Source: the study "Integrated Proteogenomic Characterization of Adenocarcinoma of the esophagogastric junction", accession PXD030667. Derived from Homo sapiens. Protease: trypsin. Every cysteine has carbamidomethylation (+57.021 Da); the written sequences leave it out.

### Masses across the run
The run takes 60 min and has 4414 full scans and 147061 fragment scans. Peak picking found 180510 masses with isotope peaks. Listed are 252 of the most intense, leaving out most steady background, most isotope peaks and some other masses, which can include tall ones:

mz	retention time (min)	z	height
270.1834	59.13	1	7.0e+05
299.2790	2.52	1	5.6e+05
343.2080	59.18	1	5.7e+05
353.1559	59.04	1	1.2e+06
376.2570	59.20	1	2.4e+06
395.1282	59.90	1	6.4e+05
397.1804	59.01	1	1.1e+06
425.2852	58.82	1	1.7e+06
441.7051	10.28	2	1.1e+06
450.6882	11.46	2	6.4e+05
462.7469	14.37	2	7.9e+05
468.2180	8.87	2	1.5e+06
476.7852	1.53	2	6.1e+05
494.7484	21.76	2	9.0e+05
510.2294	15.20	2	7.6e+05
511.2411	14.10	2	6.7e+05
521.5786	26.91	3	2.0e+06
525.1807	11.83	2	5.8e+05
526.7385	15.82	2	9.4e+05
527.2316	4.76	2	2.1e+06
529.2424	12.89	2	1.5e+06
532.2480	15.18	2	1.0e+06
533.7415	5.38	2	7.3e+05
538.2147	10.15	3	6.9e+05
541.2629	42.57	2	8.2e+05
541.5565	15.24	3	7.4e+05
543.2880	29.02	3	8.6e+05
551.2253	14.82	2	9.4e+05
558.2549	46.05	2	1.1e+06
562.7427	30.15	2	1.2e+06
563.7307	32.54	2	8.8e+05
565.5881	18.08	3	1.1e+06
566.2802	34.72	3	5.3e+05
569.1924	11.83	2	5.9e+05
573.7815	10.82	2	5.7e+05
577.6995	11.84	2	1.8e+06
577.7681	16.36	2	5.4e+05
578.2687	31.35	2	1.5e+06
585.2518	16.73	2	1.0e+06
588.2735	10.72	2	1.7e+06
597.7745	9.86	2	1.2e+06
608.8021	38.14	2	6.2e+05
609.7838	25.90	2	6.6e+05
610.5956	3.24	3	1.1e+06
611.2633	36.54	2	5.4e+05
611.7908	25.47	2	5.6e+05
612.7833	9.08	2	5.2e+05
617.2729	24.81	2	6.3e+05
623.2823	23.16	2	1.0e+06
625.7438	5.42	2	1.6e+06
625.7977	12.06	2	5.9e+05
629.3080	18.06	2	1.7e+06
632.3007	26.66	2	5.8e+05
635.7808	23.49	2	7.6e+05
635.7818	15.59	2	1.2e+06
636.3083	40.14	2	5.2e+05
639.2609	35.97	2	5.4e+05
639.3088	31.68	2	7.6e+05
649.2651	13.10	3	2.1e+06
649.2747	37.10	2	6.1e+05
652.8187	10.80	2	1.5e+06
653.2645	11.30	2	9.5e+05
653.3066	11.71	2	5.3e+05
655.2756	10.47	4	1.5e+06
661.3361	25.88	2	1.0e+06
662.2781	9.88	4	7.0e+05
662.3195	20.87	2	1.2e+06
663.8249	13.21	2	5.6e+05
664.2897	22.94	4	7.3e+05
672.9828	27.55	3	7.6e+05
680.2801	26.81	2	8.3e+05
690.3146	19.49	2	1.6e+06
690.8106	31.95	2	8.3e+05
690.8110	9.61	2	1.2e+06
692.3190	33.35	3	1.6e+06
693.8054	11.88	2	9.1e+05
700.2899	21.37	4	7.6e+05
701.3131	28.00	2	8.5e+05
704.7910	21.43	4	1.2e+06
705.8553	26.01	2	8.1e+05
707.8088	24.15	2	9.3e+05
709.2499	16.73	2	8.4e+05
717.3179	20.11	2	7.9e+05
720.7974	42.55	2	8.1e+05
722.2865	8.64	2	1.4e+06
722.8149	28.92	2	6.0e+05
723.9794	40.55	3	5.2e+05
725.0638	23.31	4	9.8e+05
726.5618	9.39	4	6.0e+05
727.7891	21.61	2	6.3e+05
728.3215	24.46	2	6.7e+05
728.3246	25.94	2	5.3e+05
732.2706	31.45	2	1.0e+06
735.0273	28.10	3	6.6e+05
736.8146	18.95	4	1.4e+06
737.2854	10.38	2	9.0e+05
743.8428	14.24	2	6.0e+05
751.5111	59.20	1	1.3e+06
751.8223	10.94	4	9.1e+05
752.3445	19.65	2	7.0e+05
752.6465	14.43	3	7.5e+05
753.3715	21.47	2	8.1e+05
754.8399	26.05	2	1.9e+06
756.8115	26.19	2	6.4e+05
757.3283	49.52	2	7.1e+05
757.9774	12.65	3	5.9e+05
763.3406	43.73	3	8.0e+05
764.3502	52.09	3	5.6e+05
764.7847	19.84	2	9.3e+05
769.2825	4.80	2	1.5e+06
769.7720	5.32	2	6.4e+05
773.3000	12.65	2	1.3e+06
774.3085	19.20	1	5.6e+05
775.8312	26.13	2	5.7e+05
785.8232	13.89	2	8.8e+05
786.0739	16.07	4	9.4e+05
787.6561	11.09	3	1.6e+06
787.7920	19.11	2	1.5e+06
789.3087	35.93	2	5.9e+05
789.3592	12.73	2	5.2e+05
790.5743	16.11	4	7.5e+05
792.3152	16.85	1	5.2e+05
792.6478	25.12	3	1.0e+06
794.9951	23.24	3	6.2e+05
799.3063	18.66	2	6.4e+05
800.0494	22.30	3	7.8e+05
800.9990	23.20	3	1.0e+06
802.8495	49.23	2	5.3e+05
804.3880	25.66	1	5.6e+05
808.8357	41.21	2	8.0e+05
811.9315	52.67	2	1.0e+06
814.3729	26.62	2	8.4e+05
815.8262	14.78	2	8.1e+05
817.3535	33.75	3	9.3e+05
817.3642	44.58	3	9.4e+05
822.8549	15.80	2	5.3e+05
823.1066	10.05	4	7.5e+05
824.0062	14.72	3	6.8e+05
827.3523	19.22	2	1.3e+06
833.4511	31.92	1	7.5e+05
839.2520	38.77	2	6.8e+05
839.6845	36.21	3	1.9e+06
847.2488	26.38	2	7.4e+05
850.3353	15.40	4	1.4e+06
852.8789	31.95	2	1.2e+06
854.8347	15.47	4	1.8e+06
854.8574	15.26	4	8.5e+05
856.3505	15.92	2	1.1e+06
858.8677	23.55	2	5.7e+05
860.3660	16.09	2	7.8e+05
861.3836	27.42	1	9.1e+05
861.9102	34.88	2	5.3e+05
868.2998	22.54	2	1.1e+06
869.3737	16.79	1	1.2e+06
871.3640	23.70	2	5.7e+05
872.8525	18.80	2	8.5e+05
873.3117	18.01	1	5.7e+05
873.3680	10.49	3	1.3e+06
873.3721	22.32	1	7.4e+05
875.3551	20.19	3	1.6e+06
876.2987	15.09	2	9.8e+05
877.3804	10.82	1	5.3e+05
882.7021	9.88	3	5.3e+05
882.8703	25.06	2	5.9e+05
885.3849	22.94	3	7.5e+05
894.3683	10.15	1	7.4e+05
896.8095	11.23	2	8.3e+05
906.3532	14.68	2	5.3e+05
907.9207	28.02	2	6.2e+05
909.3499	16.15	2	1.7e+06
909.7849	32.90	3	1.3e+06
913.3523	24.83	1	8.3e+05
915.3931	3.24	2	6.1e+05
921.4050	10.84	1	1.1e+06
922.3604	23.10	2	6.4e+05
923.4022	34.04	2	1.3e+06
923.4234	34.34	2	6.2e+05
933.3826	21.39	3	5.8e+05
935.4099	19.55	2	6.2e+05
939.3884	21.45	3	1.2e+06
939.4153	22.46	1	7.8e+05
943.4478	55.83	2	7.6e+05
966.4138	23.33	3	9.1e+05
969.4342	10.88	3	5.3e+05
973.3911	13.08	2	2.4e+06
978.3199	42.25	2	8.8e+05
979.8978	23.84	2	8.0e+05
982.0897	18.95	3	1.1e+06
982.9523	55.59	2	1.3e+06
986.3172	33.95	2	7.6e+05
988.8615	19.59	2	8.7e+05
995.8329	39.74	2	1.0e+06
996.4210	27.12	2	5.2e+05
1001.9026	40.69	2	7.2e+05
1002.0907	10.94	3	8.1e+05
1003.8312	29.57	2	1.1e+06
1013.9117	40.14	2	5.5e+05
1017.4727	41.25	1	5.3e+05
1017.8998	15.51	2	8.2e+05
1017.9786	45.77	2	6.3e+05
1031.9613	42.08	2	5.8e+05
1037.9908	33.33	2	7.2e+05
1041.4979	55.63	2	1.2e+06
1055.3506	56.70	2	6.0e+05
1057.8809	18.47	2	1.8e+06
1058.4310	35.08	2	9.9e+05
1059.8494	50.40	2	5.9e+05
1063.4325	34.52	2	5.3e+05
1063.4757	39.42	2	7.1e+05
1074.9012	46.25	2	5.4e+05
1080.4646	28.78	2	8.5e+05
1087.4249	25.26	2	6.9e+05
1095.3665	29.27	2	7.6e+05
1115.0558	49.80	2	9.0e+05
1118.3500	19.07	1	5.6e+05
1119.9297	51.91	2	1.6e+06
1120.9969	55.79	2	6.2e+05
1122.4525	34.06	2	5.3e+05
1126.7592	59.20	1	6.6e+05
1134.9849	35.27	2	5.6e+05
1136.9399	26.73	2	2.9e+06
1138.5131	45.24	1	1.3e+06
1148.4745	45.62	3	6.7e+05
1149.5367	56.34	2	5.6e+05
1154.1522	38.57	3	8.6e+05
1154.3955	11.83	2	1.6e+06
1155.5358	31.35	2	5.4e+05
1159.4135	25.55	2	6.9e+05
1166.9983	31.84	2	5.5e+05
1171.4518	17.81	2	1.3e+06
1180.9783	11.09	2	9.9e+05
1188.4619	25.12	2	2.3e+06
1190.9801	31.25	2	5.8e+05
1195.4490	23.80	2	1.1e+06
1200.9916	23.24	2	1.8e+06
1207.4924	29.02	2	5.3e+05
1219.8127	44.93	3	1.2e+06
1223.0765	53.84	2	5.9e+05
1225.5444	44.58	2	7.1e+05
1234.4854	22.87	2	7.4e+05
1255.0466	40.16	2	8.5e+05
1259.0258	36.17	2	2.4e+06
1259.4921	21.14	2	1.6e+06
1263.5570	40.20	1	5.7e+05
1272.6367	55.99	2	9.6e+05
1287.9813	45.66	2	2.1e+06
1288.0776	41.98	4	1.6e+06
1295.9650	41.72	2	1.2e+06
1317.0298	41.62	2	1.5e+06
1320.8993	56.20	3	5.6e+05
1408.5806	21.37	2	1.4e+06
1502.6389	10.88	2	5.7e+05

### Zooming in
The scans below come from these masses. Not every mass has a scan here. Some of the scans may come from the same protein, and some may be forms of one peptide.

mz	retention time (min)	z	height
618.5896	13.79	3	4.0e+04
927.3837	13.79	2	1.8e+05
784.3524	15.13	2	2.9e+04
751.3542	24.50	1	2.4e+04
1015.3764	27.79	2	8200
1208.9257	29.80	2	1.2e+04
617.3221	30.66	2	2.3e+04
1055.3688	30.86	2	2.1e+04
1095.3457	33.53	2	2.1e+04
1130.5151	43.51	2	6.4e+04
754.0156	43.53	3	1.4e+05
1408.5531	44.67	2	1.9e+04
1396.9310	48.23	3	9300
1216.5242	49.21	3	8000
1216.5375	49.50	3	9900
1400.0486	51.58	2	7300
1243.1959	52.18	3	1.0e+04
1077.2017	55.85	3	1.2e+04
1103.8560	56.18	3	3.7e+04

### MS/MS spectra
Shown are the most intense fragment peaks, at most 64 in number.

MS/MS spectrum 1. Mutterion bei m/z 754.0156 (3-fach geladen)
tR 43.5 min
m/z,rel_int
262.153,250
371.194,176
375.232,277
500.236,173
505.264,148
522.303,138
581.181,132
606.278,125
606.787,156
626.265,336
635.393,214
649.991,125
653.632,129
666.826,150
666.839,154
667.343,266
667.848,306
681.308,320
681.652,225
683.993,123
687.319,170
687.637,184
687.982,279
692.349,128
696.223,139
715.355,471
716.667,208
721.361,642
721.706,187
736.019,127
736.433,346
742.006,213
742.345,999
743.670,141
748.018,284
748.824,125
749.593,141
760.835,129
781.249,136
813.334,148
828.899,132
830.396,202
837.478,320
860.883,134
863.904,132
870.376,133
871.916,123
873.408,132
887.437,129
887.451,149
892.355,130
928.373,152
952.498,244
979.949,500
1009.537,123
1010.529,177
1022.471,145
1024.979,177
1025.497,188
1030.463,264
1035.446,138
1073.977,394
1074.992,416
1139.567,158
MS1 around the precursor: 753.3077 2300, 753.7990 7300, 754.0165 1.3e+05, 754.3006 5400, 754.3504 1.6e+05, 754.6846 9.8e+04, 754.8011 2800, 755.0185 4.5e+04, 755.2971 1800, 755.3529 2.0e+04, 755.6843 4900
Possible peptides:
  ISTSESRS[Phospho]PPEGDTTLFLSR | more likely than not
  ISTSES[Phospho]RSPPEGDTTLFLSR | less likely
These differ only in where the modification sits.
Source protein: Death-inducer obliterator 1 (DIDO1, Q9BTC0)
Identified fragments, assuming the first:
  721.36 p-H3PO4+++
  979.95 y17++
  1073.98 y19++
  736.43 y6
  626.27 b11++
  837.48 y7
  748.02 p-H2O+++
  375.23 y3
  1030.46 y18++
  262.15 y2
  952.50 y8
  635.39 y5
  830.40 b8-H3PO4
  1024.98 y19-H3PO4++
  371.19 b4-H2O
  500.24 b5-H2O
  666.84 y12++
  928.37 b8
  505.26 y9++
  813.33 b15++
  522.30 y4
  860.88 b16-H2O++
  653.63 y17+++
  887.44 y16-H3PO4++
  871.92 y15++
  1009.54 y9

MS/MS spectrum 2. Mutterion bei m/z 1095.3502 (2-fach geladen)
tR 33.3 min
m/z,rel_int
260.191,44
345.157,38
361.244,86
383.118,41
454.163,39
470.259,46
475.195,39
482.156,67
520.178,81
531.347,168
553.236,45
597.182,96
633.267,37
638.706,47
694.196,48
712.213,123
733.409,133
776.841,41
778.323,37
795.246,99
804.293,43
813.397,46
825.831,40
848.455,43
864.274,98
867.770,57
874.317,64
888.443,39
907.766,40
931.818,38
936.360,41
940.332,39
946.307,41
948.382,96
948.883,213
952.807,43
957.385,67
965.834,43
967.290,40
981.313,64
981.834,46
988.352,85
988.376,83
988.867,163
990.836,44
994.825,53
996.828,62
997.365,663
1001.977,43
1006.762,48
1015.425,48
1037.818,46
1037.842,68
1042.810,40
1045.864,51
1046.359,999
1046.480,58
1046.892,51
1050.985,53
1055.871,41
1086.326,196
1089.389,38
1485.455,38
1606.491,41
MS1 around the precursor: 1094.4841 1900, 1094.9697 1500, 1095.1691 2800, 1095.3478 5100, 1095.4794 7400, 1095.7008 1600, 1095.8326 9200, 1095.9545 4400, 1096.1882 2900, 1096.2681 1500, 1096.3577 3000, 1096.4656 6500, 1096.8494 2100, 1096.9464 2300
Possible peptides:
  GGDDHDDT[Phospho]S[Phospho]DS[Phospho]DSDGLTLK | highly likely
Source protein: Death-inducer obliterator 1 (DIDO1, Q9BTC0)
Identified fragments:
  1046.36 p-H3PO4++
  1086.33 p-H2O++
  531.35 y5
  733.41 y7
  712.21 b7
  795.25 b8-H3PO4
  597.18 b6
  361.24 y3
  482.16 b5
  874.32 y15-H3PO4++
  694.20 b7-H2O
  1015.43 y9
  260.19 y2
  454.16 a5
  931.82 y16-H3PO4++

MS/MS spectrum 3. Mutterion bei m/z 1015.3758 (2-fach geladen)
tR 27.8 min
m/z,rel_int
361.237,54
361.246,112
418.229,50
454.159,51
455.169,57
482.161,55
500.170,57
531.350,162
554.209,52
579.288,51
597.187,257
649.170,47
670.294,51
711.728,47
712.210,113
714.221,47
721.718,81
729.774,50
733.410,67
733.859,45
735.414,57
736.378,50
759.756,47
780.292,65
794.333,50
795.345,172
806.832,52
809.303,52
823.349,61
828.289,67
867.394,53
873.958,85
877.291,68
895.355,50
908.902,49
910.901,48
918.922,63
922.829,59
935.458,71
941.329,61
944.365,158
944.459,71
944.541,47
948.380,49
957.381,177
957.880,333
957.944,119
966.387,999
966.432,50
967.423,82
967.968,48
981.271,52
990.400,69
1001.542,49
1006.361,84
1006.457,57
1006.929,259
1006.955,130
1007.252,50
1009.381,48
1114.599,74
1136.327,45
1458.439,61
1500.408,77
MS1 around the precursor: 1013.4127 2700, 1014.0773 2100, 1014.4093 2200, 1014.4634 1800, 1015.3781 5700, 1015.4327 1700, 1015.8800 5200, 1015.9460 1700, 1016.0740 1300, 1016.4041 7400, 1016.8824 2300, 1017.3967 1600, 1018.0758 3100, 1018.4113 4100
Relative to scan 2, the neutral mass is about 159.95 Da lighter. Shared peaks include that scan's b5, b6, b7, y3, y5 and y7.
Possible peptides:
  GGDDHDDTS[Phospho]DSDSDGLTLK | more likely than not
  GGDDHDDT[Phospho]SDSDSDGLTLK | less likely
These differ only in where the modification sits.
Source protein: Death-inducer obliterator 1 (DIDO1, Q9BTC0)
Identified fragments, assuming the first:
  966.39 p-H3PO4++
  597.19 b6
  531.35 y5
  712.21 b7
  361.25 y3
  1006.36 p-H2O++
  935.46 y9
  733.41 y7
  1458.44 b15-H3PO4
  482.16 b5
  794.33 y15-H3PO4++
  649.17 b12++

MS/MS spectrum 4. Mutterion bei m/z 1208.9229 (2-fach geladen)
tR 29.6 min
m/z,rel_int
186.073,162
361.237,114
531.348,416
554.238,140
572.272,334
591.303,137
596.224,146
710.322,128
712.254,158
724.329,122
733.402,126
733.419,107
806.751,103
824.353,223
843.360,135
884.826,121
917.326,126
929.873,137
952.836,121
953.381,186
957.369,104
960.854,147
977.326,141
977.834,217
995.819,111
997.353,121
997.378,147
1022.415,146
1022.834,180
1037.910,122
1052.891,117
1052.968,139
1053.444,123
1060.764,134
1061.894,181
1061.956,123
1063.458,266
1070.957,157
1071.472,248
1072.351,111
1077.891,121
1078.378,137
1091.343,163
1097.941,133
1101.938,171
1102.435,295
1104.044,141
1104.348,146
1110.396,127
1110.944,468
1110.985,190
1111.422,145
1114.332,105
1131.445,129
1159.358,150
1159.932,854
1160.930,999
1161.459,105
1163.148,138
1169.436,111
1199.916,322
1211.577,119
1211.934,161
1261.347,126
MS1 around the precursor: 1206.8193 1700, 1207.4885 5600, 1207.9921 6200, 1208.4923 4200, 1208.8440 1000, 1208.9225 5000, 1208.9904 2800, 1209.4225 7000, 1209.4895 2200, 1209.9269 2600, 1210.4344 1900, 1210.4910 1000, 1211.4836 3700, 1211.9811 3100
Possible peptides:
  VKGGDDHDDT[Phospho]S[Phospho]DS[Phospho]DSDGLTLK | more likely than not
Source protein: Death-inducer obliterator 1 (DIDO1, Q9BTC0), if the peptide is right
Identified fragments:
  1159.93 p-H3PO4++
  531.35 y5
  572.27 b6
  1199.92 p-H2O++
  824.35 b8
  1022.42 b10-H3PO4
  1110.40 y20-H3PO4++
  733.40 y7

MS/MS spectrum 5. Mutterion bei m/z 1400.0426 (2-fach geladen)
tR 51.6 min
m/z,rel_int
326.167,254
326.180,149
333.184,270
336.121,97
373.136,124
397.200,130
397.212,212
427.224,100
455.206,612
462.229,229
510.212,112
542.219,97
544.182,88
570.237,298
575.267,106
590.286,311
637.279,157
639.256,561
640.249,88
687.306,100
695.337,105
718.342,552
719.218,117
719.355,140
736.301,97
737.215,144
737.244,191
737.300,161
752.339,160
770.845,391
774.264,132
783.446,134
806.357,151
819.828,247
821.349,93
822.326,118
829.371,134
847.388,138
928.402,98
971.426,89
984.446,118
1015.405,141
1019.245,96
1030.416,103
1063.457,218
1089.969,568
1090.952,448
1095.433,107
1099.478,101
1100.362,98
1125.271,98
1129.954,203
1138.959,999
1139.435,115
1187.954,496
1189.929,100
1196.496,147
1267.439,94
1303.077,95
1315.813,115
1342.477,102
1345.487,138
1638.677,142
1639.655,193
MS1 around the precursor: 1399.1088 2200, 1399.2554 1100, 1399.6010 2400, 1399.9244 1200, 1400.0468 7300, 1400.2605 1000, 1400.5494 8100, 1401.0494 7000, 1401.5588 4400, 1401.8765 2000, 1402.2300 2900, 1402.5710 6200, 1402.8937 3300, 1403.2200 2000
Possible peptides:
  [Gln->pyro-Glu]-QEAIPDLEDS[Phospho]PPVS[Phospho]DSEEQQESAR | more likely than not
  [Gln->pyro-Glu]-QEAIPDLEDS[Phospho]PPVSDS[Phospho]EEQQESAR | less likely
These differ only in where the modification sits.
Source protein: Death-inducer obliterator 1 (DIDO1, Q9BTC0)
Identified fragments, assuming the first:
  1138.96 y20-H3PO4++
  718.34 y6
  1187.95 y20++
  770.85 y14-H3PO4++
  590.29 y5
  570.24 PDLED internal
  333.18 y3
  326.17 IPD internal
  819.83 y14++
  462.23 y4
  1063.46 y9
  637.28 b6
  1638.68 y14
  847.39 y7
  1345.49 y11
  829.37 y7-H2O
  1139.44 y19++

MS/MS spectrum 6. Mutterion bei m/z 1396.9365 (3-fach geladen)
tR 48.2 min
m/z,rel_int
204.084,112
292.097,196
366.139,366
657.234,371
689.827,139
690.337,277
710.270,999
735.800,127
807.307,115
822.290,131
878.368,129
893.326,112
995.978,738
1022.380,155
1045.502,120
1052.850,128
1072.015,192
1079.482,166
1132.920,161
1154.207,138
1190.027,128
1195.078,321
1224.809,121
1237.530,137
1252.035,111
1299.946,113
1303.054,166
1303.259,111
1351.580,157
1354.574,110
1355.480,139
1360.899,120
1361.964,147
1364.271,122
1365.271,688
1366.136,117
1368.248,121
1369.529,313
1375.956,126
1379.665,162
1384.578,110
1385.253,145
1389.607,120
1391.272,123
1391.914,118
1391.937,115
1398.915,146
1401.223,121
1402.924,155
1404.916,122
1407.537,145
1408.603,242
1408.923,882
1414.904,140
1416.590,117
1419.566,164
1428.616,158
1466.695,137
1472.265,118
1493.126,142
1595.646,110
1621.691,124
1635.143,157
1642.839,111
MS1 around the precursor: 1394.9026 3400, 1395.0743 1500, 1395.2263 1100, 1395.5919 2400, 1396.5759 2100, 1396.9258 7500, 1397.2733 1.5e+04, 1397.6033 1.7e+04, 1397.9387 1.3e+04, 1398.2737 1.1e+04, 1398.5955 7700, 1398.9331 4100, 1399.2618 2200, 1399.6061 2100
Possible peptides:
  HDSSAPDPAPDS[Phospho]ADEVMPEAVPEVASEPGLESASHPNVDR | about even
Source protein: Death-inducer obliterator 1 (DIDO1, Q9BTC0), if the peptide is right
Identified fragments:
  710.27 b7
  995.98 y19++
  1072.02 y21-H2O++
  689.83 y13++
  1466.70 y28++
  878.37 b9
  1391.27 p-NH3+++
  1364.27 p-H3PO4+++
  1045.50 y20++

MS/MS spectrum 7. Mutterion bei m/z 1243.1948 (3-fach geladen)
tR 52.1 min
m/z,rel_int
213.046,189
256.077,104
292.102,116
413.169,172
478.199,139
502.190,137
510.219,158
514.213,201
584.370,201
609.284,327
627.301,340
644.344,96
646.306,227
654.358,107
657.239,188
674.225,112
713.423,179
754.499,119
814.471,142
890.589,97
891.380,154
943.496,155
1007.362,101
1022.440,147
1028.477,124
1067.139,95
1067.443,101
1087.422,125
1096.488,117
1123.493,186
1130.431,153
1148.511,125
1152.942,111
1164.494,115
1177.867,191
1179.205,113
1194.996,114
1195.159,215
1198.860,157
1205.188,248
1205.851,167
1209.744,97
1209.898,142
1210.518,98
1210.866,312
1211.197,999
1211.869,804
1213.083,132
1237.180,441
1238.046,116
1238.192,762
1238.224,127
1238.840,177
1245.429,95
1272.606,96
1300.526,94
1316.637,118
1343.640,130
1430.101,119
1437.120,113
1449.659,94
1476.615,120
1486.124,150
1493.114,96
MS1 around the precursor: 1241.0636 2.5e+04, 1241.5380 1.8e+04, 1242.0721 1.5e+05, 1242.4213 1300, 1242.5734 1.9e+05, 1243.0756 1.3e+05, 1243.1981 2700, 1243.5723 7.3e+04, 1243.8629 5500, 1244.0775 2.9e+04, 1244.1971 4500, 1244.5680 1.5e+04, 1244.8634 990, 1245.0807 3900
Possible peptides:
  EDVS[Phospho]TLIGDDLASCKDETDES[Phospho]SKEETEPQVLK | less likely
  EDVSTLIGDDLAS[Phospho]CKDETDES[Phospho]SKEETEPQVLK | less likely
  EDVS[Phospho]TLIGDDLAS[Phospho]CKDETDESSKEETEPQVLK | less likely
  EDVS[Phospho]TLIGDDLASCKDET[Phospho]DESSKEETEPQVLK | less likely
These differ only in where the modification sits.
Source protein: tRNA (guanine(6)-N(2))-methyltransferase THUMP3 (THUMPD3, Q9BV44), if the peptide is right
Identified fragments, assuming the first:
  1237.18 p-H2O+++
  627.30 b6-H3PO4
  514.21 b5-H3PO4
  584.37 y5
  713.42 y6
  413.17 b4-H3PO4
  891.38 b16-H2O++
  1022.44 y17++
  814.47 y7
  1437.12 y25-NH3++
  644.34 y11++

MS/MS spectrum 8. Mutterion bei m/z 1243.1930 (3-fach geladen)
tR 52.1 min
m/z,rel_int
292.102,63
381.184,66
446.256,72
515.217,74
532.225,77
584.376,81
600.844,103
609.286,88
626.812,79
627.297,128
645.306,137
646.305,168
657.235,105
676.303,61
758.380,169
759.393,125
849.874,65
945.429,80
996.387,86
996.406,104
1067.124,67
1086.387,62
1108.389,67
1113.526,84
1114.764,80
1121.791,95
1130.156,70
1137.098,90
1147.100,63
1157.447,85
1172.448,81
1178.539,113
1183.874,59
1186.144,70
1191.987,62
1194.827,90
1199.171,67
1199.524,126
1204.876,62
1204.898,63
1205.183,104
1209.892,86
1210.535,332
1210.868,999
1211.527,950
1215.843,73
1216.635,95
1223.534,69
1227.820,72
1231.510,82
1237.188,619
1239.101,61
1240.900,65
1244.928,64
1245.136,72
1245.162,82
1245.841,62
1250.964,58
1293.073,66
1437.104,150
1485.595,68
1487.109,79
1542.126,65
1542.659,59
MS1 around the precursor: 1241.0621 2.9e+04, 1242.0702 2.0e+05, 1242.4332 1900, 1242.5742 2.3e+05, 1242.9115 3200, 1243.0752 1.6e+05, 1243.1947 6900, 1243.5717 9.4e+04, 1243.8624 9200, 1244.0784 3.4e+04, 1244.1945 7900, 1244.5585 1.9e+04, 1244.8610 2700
Possible peptides:
  EDVSTLIGDDLAS[Phospho]CKDETDESSKEET[Phospho]EPQVLK | less likely
  EDVSTLIGDDLAS[Phospho]CKDETDESS[Phospho]KEETEPQVLK | less likely
  EDVSTLIGDDLASCKDETDESS[Phospho]KEET[Phospho]EPQVLK | less likely
  EDVSTLIGDDLAS[Phospho]CKDETDES[Phospho]SKEETEPQVLK | less likely
These differ only in where the modification sits.
Source protein: tRNA (guanine(6)-N(2))-methyltransferase THUMP3 (THUMPD3, Q9BV44), if the peptide is right
Identified fragments, assuming the first:
  1210.87 p-H3PO4+++ isotope
  1237.19 p-H2O+++
  1210.54 p-H3PO4+++
  758.38 b7
  645.31 b6
  627.30 b6-H2O
  584.38 y5
  1172.45 b21-NH3++
  532.23 b5
  1485.60 y25++
  1293.07 y22-H3PO4++
  849.87 y14++
  1542.13 y26++

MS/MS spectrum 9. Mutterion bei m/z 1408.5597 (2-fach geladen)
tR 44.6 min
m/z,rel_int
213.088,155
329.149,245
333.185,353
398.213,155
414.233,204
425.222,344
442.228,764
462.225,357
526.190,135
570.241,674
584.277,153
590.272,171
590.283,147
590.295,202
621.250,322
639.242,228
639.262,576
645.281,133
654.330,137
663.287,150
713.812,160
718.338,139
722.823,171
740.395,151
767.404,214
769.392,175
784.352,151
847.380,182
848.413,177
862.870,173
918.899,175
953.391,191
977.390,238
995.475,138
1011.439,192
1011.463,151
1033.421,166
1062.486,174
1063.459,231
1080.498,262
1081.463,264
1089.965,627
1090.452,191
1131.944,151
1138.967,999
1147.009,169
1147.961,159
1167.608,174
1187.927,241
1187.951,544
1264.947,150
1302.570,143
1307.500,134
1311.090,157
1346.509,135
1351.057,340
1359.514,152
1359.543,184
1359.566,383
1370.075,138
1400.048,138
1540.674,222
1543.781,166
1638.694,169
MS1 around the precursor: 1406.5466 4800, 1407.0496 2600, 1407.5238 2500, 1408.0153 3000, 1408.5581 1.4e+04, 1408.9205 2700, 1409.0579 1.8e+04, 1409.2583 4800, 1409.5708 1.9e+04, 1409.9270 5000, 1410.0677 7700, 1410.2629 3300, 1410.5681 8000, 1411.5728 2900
Possible peptides:
  QEAIPDLEDS[Phospho]PPVS[Phospho]DSEEQQESAR | highly likely
Source protein: Death-inducer obliterator 1 (DIDO1, Q9BTC0)
Identified fragments:
  1138.97 y20-H3PO4++
  442.23 b4
  570.24 PDLED internal
  1187.95 y20++
  1359.57 p-H3PO4++
  462.23 y4
  333.19 y3
  1080.50 b10-H3PO4
  329.15 b3
  1063.46 y9
  1540.67 b14-H3PO4
  767.40 b7
  414.23 a4
  590.30 y5
  1090.45 y19-H3PO4++
  847.38 y7
  1638.69 y14
  1011.46 b9
  718.34 y6
  1400.05 p-NH3++

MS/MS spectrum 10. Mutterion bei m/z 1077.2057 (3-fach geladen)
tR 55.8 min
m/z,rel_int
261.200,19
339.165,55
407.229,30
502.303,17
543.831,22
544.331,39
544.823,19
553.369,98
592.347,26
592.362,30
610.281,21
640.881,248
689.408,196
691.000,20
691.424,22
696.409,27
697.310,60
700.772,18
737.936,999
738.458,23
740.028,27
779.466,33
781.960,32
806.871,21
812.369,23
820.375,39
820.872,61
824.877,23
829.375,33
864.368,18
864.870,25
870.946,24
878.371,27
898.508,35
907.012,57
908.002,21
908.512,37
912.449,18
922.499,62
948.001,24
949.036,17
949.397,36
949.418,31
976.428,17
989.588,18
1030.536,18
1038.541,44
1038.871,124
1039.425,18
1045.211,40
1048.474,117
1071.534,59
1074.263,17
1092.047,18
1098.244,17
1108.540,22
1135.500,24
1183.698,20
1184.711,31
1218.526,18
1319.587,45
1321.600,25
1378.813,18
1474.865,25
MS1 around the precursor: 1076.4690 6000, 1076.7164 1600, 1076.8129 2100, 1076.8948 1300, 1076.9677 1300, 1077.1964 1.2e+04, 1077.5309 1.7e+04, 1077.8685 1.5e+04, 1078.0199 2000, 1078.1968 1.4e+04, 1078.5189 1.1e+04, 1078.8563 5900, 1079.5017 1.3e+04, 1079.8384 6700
Possible peptides:
  YPLCSADAAVSTT[Phospho]PPGSPPPPPPLPEPPVLK | about even
  YPLCSADAAVST[Phospho]TPPGSPPPPPPLPEPPVLK | less likely
  YPLCSADAAVS[Phospho]TTPPGSPPPPPPLPEPPVLK | less likely
These differ only in where the modification sits.
Source protein: Death-inducer obliterator 1 (DIDO1, Q9BTC0)
Identified fragments, assuming the first:
  737.94 y14++
  640.88 y12++
  689.41 y13++
  1048.47 b10
  553.37 y5
  1071.53 p-NH3+++
  907.01 y18++
  339.17 PPGS internal
  1319.59 b13-H3PO4
  898.51 y18-NH3++
  779.47 y7
  949.42 b9
  592.36 y11++
  878.37 b8
  1474.87 y14
  1135.50 b11
  543.83 y10++
  1183.70 y11
  989.59 y9
  1218.53 b12-H2O
  502.30 PPPPL internal

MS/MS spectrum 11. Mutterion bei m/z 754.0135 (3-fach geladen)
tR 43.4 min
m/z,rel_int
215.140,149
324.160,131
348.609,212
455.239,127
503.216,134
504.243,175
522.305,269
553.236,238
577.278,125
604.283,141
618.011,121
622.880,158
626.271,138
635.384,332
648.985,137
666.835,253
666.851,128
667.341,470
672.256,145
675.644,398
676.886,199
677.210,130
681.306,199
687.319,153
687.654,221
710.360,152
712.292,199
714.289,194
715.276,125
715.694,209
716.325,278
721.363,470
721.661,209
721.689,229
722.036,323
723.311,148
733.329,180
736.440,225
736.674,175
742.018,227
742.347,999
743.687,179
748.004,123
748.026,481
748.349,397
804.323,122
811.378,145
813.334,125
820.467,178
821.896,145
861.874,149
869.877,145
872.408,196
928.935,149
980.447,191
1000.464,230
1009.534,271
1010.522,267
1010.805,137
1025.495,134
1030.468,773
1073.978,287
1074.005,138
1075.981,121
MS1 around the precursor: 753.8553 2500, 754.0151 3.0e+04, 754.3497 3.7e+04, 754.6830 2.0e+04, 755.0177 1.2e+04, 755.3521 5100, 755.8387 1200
Possible peptides:
  ISTSESRS[Phospho]PPEGDTTLFLSR | about even
  ISTS[Phospho]ESRSPPEGDTTLFLSR | less likely
  ISTSES[Phospho]RSPPEGDTTLFLSR | less likely
These differ only in where the modification sits.
Source protein: Death-inducer obliterator 1 (DIDO1, Q9BTC0), if the peptide is right
Identified fragments, assuming the first:
  1030.47 y18++
  748.03 p-H2O+++
  721.36 p-H3PO4+++
  748.35 p-NH3+++
  635.38 y5
  1073.98 y19++
  716.33 y19+++
  1009.53 y9
  522.31 y4
  553.24 b10-NH3++
  736.44 y6
  687.65 y18+++ isotope
  712.29 b13++
  820.47 y7-NH3
  687.32 y18+++
  869.88 b16++
  626.27 b11++
  666.85 y12++
  577.28 b11-H3PO4++
  813.33 b15++
  804.32 b15-H2O++

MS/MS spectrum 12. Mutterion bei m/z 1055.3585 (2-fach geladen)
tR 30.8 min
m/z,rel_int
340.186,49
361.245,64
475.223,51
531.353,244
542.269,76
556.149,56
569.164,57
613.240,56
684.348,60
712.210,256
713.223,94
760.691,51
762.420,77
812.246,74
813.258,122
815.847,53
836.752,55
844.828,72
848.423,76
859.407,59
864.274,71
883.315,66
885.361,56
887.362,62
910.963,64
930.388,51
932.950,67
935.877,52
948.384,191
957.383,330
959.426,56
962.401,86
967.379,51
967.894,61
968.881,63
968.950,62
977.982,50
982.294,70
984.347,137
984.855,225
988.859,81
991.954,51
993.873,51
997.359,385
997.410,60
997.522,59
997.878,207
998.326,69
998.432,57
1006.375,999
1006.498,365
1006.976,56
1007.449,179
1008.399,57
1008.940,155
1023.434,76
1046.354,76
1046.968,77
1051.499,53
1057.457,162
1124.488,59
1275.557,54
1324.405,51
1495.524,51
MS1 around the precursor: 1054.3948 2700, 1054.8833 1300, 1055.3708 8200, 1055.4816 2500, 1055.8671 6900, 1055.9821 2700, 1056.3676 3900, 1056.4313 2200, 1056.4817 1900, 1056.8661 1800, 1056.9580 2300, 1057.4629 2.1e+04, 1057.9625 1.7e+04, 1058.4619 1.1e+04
Compared with scan 2, the neutral mass is about 79.98 Da lighter. Shared peaks include scan 2's b7, y3 and y5.
Possible peptides:
  GGDDHDDTS[Phospho]DS[Phospho]DSDGLTLK | more likely than not
  GGDDHDDTSDS[Phospho]DS[Phospho]DGLTLK | less likely
  GGDDHDDTS[Phospho]DSDS[Phospho]DGLTLK | less likely
These differ only in where the modification sits.
Source protein: Death-inducer obliterator 1 (DIDO1, Q9BTC0)
Identified fragments, assuming the first:
  1006.38 p-H3PO4++
  712.21 b7
  531.35 y5
  813.26 b8
  848.42 y8
  1046.35 p-H2O++
  982.29 b18++
  998.33 y17++
  883.32 y15++
  361.25 y3
  997.41 y9-H2O
  1495.52 y13-H2O

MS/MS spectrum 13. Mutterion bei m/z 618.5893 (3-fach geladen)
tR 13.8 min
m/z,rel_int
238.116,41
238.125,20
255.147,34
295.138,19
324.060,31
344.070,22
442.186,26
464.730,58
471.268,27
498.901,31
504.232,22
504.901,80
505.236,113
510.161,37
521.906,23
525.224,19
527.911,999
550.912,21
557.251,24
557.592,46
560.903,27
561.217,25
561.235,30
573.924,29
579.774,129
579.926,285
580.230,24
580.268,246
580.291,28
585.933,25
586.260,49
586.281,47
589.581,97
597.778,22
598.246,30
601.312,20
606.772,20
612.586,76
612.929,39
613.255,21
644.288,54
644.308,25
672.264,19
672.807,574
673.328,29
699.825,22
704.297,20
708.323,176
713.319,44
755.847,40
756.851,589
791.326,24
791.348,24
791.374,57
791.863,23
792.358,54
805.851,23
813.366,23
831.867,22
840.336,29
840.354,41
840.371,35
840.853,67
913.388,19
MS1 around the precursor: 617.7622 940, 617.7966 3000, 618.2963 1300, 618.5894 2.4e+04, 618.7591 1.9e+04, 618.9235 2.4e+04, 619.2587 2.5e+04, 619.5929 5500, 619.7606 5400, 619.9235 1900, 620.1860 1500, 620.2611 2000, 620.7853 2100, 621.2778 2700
Possible peptides:
  SSS[Phospho]PAGETEGDREPQAR | highly likely
Source protein: Death-inducer obliterator 1 (DIDO1, Q9BTC0)
Identified fragments:
  756.85 y14++
  672.81 y12++
  708.32 y13++
  579.77 y10++
  505.24 y14+++ isotope
  589.58 y16+++
  504.90 y14+++
  612.59 p-H2O+++
  840.85 y15++ isotope
  464.73 y8++
  791.37 y15-H3PO4++
  840.35 y15++
  612.93 p-NH3+++
  510.16 b5
  324.06 b3-H2O
  598.25 b7-H3PO4
  840.34 b16++
  471.27 y4
  585.93 p-H3PO4+++
  644.31 y11++
  791.35 b16-H3PO4++
  699.83 y13-NH3++

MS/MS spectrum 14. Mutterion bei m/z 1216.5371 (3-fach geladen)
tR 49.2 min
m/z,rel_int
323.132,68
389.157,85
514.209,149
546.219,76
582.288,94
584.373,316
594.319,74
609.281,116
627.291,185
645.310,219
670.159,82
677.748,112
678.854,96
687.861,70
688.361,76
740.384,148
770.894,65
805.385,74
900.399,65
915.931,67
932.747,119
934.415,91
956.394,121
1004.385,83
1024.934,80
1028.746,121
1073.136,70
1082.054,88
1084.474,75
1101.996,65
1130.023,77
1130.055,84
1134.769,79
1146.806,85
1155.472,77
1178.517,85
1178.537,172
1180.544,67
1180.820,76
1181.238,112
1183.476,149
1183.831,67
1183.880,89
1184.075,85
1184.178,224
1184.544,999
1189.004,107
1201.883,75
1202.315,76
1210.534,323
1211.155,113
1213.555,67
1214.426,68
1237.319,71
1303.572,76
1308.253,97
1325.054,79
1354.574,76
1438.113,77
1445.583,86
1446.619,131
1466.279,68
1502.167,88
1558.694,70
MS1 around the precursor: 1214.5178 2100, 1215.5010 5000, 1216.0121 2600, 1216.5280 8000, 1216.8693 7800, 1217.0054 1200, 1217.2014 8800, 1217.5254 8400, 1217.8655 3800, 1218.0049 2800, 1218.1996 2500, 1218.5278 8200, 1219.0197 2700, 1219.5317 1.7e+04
Possible peptides:
  EDVSTLIGDDLASCKDETDESS[Phospho]KEETEPQVLK | less likely
  EDVSTLIGDDLASCKDETDES[Phospho]SKEETEPQVLK | less likely
  EDVSTLIGDDLASCKDETDESSKEET[Phospho]EPQVLK | less likely
  EDVSTLIGDDLASCKDET[Phospho]DESSKEETEPQVLK | less likely
These differ only in where the modification sits.
Source protein: tRNA (guanine(6)-N(2))-methyltransferase THUMP3 (THUMPD3, Q9BV44), if the peptide is right
Identified fragments, assuming the first:
  1210.53 p-H2O+++
  584.37 y5
  645.31 b6
  627.29 b6-H2O
  514.21 b5-H2O
  740.38 b7-H2O
  956.39 y16-NH3++
  678.85 y12-H3PO4++
  1183.88 p-H3PO4+++
  1502.17 y26++
  1558.69 y27++
  915.93 y16-H3PO4++
  900.40 y15++

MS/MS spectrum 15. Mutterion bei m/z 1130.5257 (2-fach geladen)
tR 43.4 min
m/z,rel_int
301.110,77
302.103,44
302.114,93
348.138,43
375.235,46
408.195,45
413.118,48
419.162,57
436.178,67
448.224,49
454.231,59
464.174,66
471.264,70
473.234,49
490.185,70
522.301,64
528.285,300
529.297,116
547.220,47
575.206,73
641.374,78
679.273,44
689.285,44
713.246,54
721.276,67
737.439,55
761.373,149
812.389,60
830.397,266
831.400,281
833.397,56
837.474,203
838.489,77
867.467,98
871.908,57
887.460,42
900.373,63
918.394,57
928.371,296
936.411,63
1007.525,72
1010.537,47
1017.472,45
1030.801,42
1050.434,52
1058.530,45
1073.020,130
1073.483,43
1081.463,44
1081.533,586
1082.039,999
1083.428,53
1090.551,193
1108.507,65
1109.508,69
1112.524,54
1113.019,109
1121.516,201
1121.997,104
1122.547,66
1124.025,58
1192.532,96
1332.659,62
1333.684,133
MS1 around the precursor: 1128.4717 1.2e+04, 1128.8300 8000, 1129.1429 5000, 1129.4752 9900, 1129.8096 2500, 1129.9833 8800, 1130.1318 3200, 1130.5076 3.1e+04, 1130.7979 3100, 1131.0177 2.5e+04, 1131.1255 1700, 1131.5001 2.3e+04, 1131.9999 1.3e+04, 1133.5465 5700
Possible peptides:
  ISTSESRS[Phospho]PPEGDTTLFLSR | highly likely
Source protein: Death-inducer obliterator 1 (DIDO1, Q9BTC0)
Identified fragments:
  1082.04 p-H3PO4++ isotope
  1081.53 p-H3PO4++
  928.37 b8
  831.40 b8-H3PO4 isotope
  830.40 b8-H3PO4
  837.47 y7
  1121.52 p-H2O++
  761.37 b7
  1122.00 p-NH3++
  522.30 y4
  900.37 a8
  936.41 y16++
  1332.66 y12
  871.91 y15++
  375.24 y3

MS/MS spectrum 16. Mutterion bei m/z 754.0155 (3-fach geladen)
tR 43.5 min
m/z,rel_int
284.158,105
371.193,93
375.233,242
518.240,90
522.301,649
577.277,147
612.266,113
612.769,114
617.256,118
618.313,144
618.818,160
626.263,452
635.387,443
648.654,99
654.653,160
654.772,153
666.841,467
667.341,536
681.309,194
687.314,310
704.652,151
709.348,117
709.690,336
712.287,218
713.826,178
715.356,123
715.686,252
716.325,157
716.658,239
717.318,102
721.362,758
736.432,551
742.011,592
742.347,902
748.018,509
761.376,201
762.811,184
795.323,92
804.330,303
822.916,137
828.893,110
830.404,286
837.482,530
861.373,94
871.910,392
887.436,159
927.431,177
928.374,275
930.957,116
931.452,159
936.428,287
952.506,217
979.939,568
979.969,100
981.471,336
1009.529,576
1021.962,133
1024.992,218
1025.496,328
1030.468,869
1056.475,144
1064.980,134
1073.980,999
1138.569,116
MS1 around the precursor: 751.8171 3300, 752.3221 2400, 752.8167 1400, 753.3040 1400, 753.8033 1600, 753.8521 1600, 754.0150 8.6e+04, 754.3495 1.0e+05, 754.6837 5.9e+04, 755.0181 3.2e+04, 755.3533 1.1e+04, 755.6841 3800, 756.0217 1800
Same neutral mass as scan 15, in a different charge state and at about the same time. Shared peaks include scan 15's b7, b8, y3, y4, y7, y15++ and y16++.
Possible peptides:
  ISTSESRS[Phospho]PPEGDTTLFLSR | highly likely
  ISTSES[Phospho]RSPPEGDTTLFLSR | less likely
These differ only in where the modification sits.
Source protein: Death-inducer obliterator 1 (DIDO1, Q9BTC0)
Identified fragments, assuming the first:
  1073.98 y19++
  1030.47 y18++
  721.36 p-H3PO4+++
  522.30 y4
  1009.53 y9
  979.94 y17++
  736.43 y6
  667.34 y12++ isotope
  837.48 y7
  748.02 p-H2O+++
  666.84 y12++
  626.26 b11++
  635.39 y5
  871.91 y15++
  981.47 y18-H3PO4++
  1025.50 y19-H3PO4++ isotope
  687.31 y18+++
  804.33 b15-H2O++
  936.43 y16++
  830.40 b8-H3PO4
  928.37 b8
  375.23 y3
  716.66 y19+++ isotope
  712.29 b13++
  1024.99 y19-H3PO4++
  952.51 y8
  761.38 b7
  762.81 b14++
  713.83 b14-H3PO4++
  618.82 y11++ isotope
  931.45 y17-H3PO4++ isotope
  887.44 y16-H3PO4++
  716.33 y19+++
  654.77 b12++
  577.28 b11-H3PO4++
  618.31 y11++
  822.92 y15-H3PO4++
  1064.98 y19-H2O++
  1021.96 y18-NH3++
  617.26 b11-H2O++
  1138.57 y10
  930.96 y17-H3PO4++
  284.16 b3-H2O
  371.19 b4-H2O
  518.24 b5

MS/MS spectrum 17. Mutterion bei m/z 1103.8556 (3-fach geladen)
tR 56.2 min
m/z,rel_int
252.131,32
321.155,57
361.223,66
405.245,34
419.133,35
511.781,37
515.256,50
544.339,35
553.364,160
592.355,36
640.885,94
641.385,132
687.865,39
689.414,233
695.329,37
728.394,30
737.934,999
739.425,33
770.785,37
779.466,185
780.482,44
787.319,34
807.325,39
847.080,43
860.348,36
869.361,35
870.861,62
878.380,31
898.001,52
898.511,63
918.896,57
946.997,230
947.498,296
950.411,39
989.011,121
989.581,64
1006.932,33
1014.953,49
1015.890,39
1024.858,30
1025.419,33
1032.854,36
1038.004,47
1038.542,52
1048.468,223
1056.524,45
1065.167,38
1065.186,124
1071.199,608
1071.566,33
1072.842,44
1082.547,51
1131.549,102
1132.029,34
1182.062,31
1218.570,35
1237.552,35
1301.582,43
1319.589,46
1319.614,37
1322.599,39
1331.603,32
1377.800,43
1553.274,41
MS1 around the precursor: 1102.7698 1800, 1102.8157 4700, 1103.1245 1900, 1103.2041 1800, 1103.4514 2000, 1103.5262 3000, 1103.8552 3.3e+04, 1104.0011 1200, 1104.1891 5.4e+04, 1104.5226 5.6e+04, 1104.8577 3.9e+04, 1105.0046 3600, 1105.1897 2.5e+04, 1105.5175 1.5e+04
Possible peptides:
  YPLCSADAAVST[Phospho]TPPGS[Phospho]PPPPPPLPEPPVLK | less likely
  YPLCSADAAVSTT[Phospho]PPGS[Phospho]PPPPPPLPEPPVLK | less likely
  YPLCSADAAVS[Phospho]TTPPGS[Phospho]PPPPPPLPEPPVLK | less likely
These differ only in where the modification sits.
Source protein: Death-inducer obliterator 1 (DIDO1, Q9BTC0)
Identified fragments, assuming the first:
  737.93 y14++
  1071.20 p-H3PO4+++
  947.50 y18++ isotope
  689.41 y13++
  947.00 y18++
  1048.47 b10
  779.47 y7
  553.36 y5
  641.39 y12++ isotope
  989.01 y19-NH3++
  1131.55 y21++
  640.89 y12++
  898.51 y18-H3PO4++ isotope
  898.00 y18-H3PO4++
  1082.55 y21-H3PO4++
  1319.59 b13-H3PO4
  1377.80 y13
  807.33 b7
  860.35 b8-H2O
  592.36 y11++
  1218.57 b12-H3PO4
  419.13 PPGS[Phospho] internal
  405.25 PPPL internal
  252.13 PPG internal
  878.38 b8

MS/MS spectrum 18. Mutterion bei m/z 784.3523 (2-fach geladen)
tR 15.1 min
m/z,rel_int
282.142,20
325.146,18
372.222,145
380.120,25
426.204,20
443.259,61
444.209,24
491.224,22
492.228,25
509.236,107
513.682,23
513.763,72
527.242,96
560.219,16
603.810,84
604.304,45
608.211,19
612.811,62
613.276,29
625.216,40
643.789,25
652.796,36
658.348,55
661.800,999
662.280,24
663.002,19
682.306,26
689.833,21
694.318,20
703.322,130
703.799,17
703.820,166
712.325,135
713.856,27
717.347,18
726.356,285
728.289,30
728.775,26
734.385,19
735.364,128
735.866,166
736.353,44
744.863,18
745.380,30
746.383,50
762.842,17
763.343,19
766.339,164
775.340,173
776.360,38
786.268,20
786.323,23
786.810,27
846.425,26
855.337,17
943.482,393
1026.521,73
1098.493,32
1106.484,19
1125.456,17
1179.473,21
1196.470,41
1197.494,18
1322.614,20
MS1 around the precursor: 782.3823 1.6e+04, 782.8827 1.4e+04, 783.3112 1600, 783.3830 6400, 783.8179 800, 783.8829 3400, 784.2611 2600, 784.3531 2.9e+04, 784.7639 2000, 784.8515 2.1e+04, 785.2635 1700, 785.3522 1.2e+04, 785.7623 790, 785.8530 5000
Possible peptides:
  [Acetyl]-TS[Phospho]EKGPSTGDPTLR | about even
  [Acetyl]-T[Phospho]SEKGPSTGDPTLR | less likely
These differ only in where the modification sits.
Source protein: C->U-editing enzyme APOBEC-1 (APOBEC1, P41238)
Identified fragments, assuming the first:
  943.48 y9
  775.34 p-H2O++
  703.82 y13-H2O++
  735.87 p-H3PO4++ isotope
  372.22 y3-NH3
  735.36 p-H3PO4++
  527.24 b5-H3PO4
  658.35 y6
  625.22 b5
  846.43 y8
  1179.47 b11

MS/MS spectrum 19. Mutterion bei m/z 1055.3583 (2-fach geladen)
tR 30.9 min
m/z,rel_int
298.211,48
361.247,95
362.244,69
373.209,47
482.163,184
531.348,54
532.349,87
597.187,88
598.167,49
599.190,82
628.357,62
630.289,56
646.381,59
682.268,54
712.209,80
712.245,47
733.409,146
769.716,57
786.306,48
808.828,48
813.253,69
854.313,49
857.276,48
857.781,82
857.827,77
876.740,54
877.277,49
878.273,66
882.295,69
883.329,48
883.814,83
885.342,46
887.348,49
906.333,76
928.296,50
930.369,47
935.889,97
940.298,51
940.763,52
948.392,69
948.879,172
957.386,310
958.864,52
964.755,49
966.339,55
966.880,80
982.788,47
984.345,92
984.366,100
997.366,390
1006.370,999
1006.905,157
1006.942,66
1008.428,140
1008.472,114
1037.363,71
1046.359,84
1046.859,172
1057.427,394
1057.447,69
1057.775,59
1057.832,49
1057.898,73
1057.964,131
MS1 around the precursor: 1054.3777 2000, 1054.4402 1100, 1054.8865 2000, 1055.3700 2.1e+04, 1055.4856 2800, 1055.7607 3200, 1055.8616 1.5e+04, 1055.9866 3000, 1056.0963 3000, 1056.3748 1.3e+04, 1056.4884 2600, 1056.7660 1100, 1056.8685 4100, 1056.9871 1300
Compared with scan 2, the neutral mass is about 79.98 Da lighter. The peaks in common include that scan's b5, b6, b7, y3, y5 and y7.
Possible peptides:
  GGDDHDDTS[Phospho]DS[Phospho]DSDGLTLK | highly likely
  GGDDHDDT[Phospho]SDS[Phospho]DSDGLTLK | less likely
These differ only in where the modification sits.
Source protein: Death-inducer obliterator 1 (DIDO1, Q9BTC0)
Identified fragments, assuming the first:
  1006.37 p-H3PO4++
  482.16 b5
  1046.86 p-NH3++
  733.41 y7
  361.25 y3
  597.19 b6
  1046.36 p-H2O++
  712.21 b7
  813.25 b8
  882.30 b9-H3PO4
  628.36 y6-H2O
  646.38 y6
  769.72 b15-H3PO4++
  531.35 y5
  883.33 y15++

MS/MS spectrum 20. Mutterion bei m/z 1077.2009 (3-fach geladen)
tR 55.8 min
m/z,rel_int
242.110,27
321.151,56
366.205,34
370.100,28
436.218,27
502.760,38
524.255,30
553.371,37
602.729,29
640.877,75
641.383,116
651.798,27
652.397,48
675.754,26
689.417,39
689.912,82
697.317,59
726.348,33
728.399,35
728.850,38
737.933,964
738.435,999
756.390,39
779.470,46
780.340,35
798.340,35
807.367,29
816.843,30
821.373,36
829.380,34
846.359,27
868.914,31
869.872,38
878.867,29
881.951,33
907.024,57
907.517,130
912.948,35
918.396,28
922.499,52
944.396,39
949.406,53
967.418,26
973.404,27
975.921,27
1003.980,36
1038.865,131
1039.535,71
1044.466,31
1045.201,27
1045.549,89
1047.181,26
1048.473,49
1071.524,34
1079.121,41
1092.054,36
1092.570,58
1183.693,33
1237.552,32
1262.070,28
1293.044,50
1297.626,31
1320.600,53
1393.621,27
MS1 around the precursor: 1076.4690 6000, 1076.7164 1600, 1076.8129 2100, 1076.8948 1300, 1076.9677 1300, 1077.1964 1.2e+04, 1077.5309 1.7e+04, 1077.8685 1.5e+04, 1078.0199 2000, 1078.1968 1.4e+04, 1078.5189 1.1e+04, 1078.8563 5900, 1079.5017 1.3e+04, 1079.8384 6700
Possible peptides:
  YPLCSADAAVSTT[Phospho]PPGSPPPPPPLPEPPVLK | about even
  YPLCSADAAVS[Phospho]TTPPGSPPPPPPLPEPPVLK | less likely
  YPLCSADAAVST[Phospho]TPPGSPPPPPPLPEPPVLK | less likely
  YPLCSADAAVSTTPPGS[Phospho]PPPPPPLPEPPVLK | less likely
These differ only in where the modification sits.
Source protein: Death-inducer obliterator 1 (DIDO1, Q9BTC0)
Identified fragments, assuming the first:
  738.44 y14++ isotope
  737.93 y14++
  641.38 y12++ isotope
  640.88 y12++
  1039.54 y20-NH3++
  907.02 y18++
  949.41 b9
  1048.47 b10
  779.47 y7
  689.42 y13++
  553.37 y5
  1071.52 p-NH3+++
  1183.69 y11
  370.10 STT[Phospho] internal
  436.22 PPGSP internal

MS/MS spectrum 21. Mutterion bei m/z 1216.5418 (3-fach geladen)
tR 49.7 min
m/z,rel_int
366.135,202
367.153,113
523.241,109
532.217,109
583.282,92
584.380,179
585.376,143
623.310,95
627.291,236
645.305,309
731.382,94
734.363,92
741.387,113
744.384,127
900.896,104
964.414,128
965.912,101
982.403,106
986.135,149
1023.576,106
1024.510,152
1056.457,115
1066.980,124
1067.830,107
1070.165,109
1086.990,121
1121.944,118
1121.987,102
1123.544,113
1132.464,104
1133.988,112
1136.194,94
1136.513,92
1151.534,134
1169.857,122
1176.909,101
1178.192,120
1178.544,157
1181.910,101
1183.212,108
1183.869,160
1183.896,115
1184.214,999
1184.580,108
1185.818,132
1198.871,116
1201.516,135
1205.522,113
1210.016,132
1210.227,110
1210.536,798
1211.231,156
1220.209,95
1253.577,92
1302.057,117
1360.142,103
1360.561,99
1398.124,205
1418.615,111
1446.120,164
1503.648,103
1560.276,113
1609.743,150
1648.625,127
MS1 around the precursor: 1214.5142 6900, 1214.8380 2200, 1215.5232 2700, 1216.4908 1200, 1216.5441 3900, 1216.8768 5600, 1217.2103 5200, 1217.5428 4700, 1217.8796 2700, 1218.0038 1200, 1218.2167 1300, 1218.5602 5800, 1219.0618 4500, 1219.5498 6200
Possible peptides:
  EDVSTLIGDDLASCKDETDESS[Phospho]KEETEPQVLK | less likely
  EDVSTLIGDDLASCKDETDESSKEET[Phospho]EPQVLK | less likely
  EDVSTLIGDDLASCKDETDES[Phospho]SKEETEPQVLK | less likely
  EDVSTLIGDDLAS[Phospho]CKDETDESSKEETEPQVLK | less likely
These differ only in where the modification sits.
Source protein: tRNA (guanine(6)-N(2))-methyltransferase THUMP3 (THUMPD3, Q9BV44), if the peptide is right
Identified fragments, assuming the first:
  1210.54 p-H2O+++
  645.31 b6
  627.29 b6-H2O
  584.38 y5
  1183.87 p-H3PO4+++
  1201.52 y20-NH3++
  1210.02 y20++
  1302.06 y22++
  532.22 b5
  1132.46 b21-NH3++

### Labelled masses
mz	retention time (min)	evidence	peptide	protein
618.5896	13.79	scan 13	SSS[Phospho]PAGETEGDREPQAR	DIDO1
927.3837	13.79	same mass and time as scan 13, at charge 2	SSS[Phospho]PAGETEGDREPQAR	DIDO1
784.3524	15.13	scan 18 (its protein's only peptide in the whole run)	[Acetyl]-TS[Phospho]EKGPSTGDPTLR (site uncertain)	APOBEC1 (rests on one peptide)
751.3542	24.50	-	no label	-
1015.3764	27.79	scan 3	GGDDHDDTS[Phospho]DSDSDGLTLK (site uncertain)	DIDO1
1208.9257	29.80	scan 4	VKGGDDHDDT[Phospho]S[Phospho]DS[Phospho]DSDGLTLK (uncertain)	DIDO1, if the peptide is right
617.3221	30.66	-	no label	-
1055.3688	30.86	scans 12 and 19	GGDDHDDTS[Phospho]DS[Phospho]DSDGLTLK (site uncertain)	DIDO1
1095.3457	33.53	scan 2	GGDDHDDT[Phospho]S[Phospho]DS[Phospho]DSDGLTLK	DIDO1
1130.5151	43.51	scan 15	ISTSESRS[Phospho]PPEGDTTLFLSR	DIDO1
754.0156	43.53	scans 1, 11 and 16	ISTSESRS[Phospho]PPEGDTTLFLSR (site uncertain)	DIDO1
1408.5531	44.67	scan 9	QEAIPDLEDS[Phospho]PPVS[Phospho]DSEEQQESAR	DIDO1
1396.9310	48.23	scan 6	HDSSAPDPAPDS[Phospho]ADEVMPEAVPEVASEPGLESASHPNVDR (uncertain)	DIDO1, if the peptide is right
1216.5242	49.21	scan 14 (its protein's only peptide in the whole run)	EDVSTLIGDDLASCKDETDESS[Phospho]KEETEPQVLK (only a guess)	THUMPD3, if the peptide is right (rests on one peptide)
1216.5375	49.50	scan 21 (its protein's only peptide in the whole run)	EDVSTLIGDDLASCKDETDESS[Phospho]KEETEPQVLK (only a guess)	THUMPD3, if the peptide is right (rests on one peptide)
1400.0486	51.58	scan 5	[Gln->pyro-Glu]-QEAIPDLEDS[Phospho]PPVS[Phospho]DSEEQQESAR (site uncertain)	DIDO1
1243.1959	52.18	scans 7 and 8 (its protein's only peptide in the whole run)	EDVS[Phospho]TLIGDDLASCKDETDES[Phospho]SKEETEPQVLK (only a guess)	THUMPD3, if the peptide is right (rests on one peptide)
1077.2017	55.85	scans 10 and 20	YPLCSADAAVSTT[Phospho]PPGSPPPPPPLPEPPVLK (site uncertain)	DIDO1
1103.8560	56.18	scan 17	YPLCSADAAVST[Phospho]TPPGS[Phospho]PPPPPPLPEPPVLK (site uncertain)	DIDO1

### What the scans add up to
- Scans 1, 2, 3, 5, 9, 10, 12, 13, 15, 16, 17, 19 and 20: 5 peptides of Death-inducer obliterator 1 (DIDO1, Q9BTC0). These scans cover residues 144-162, 796-819, 1033-1052, 1244-1274 and 1712-1728 of its 2240 residues. Scans 4, 6 and 11 may belong here too.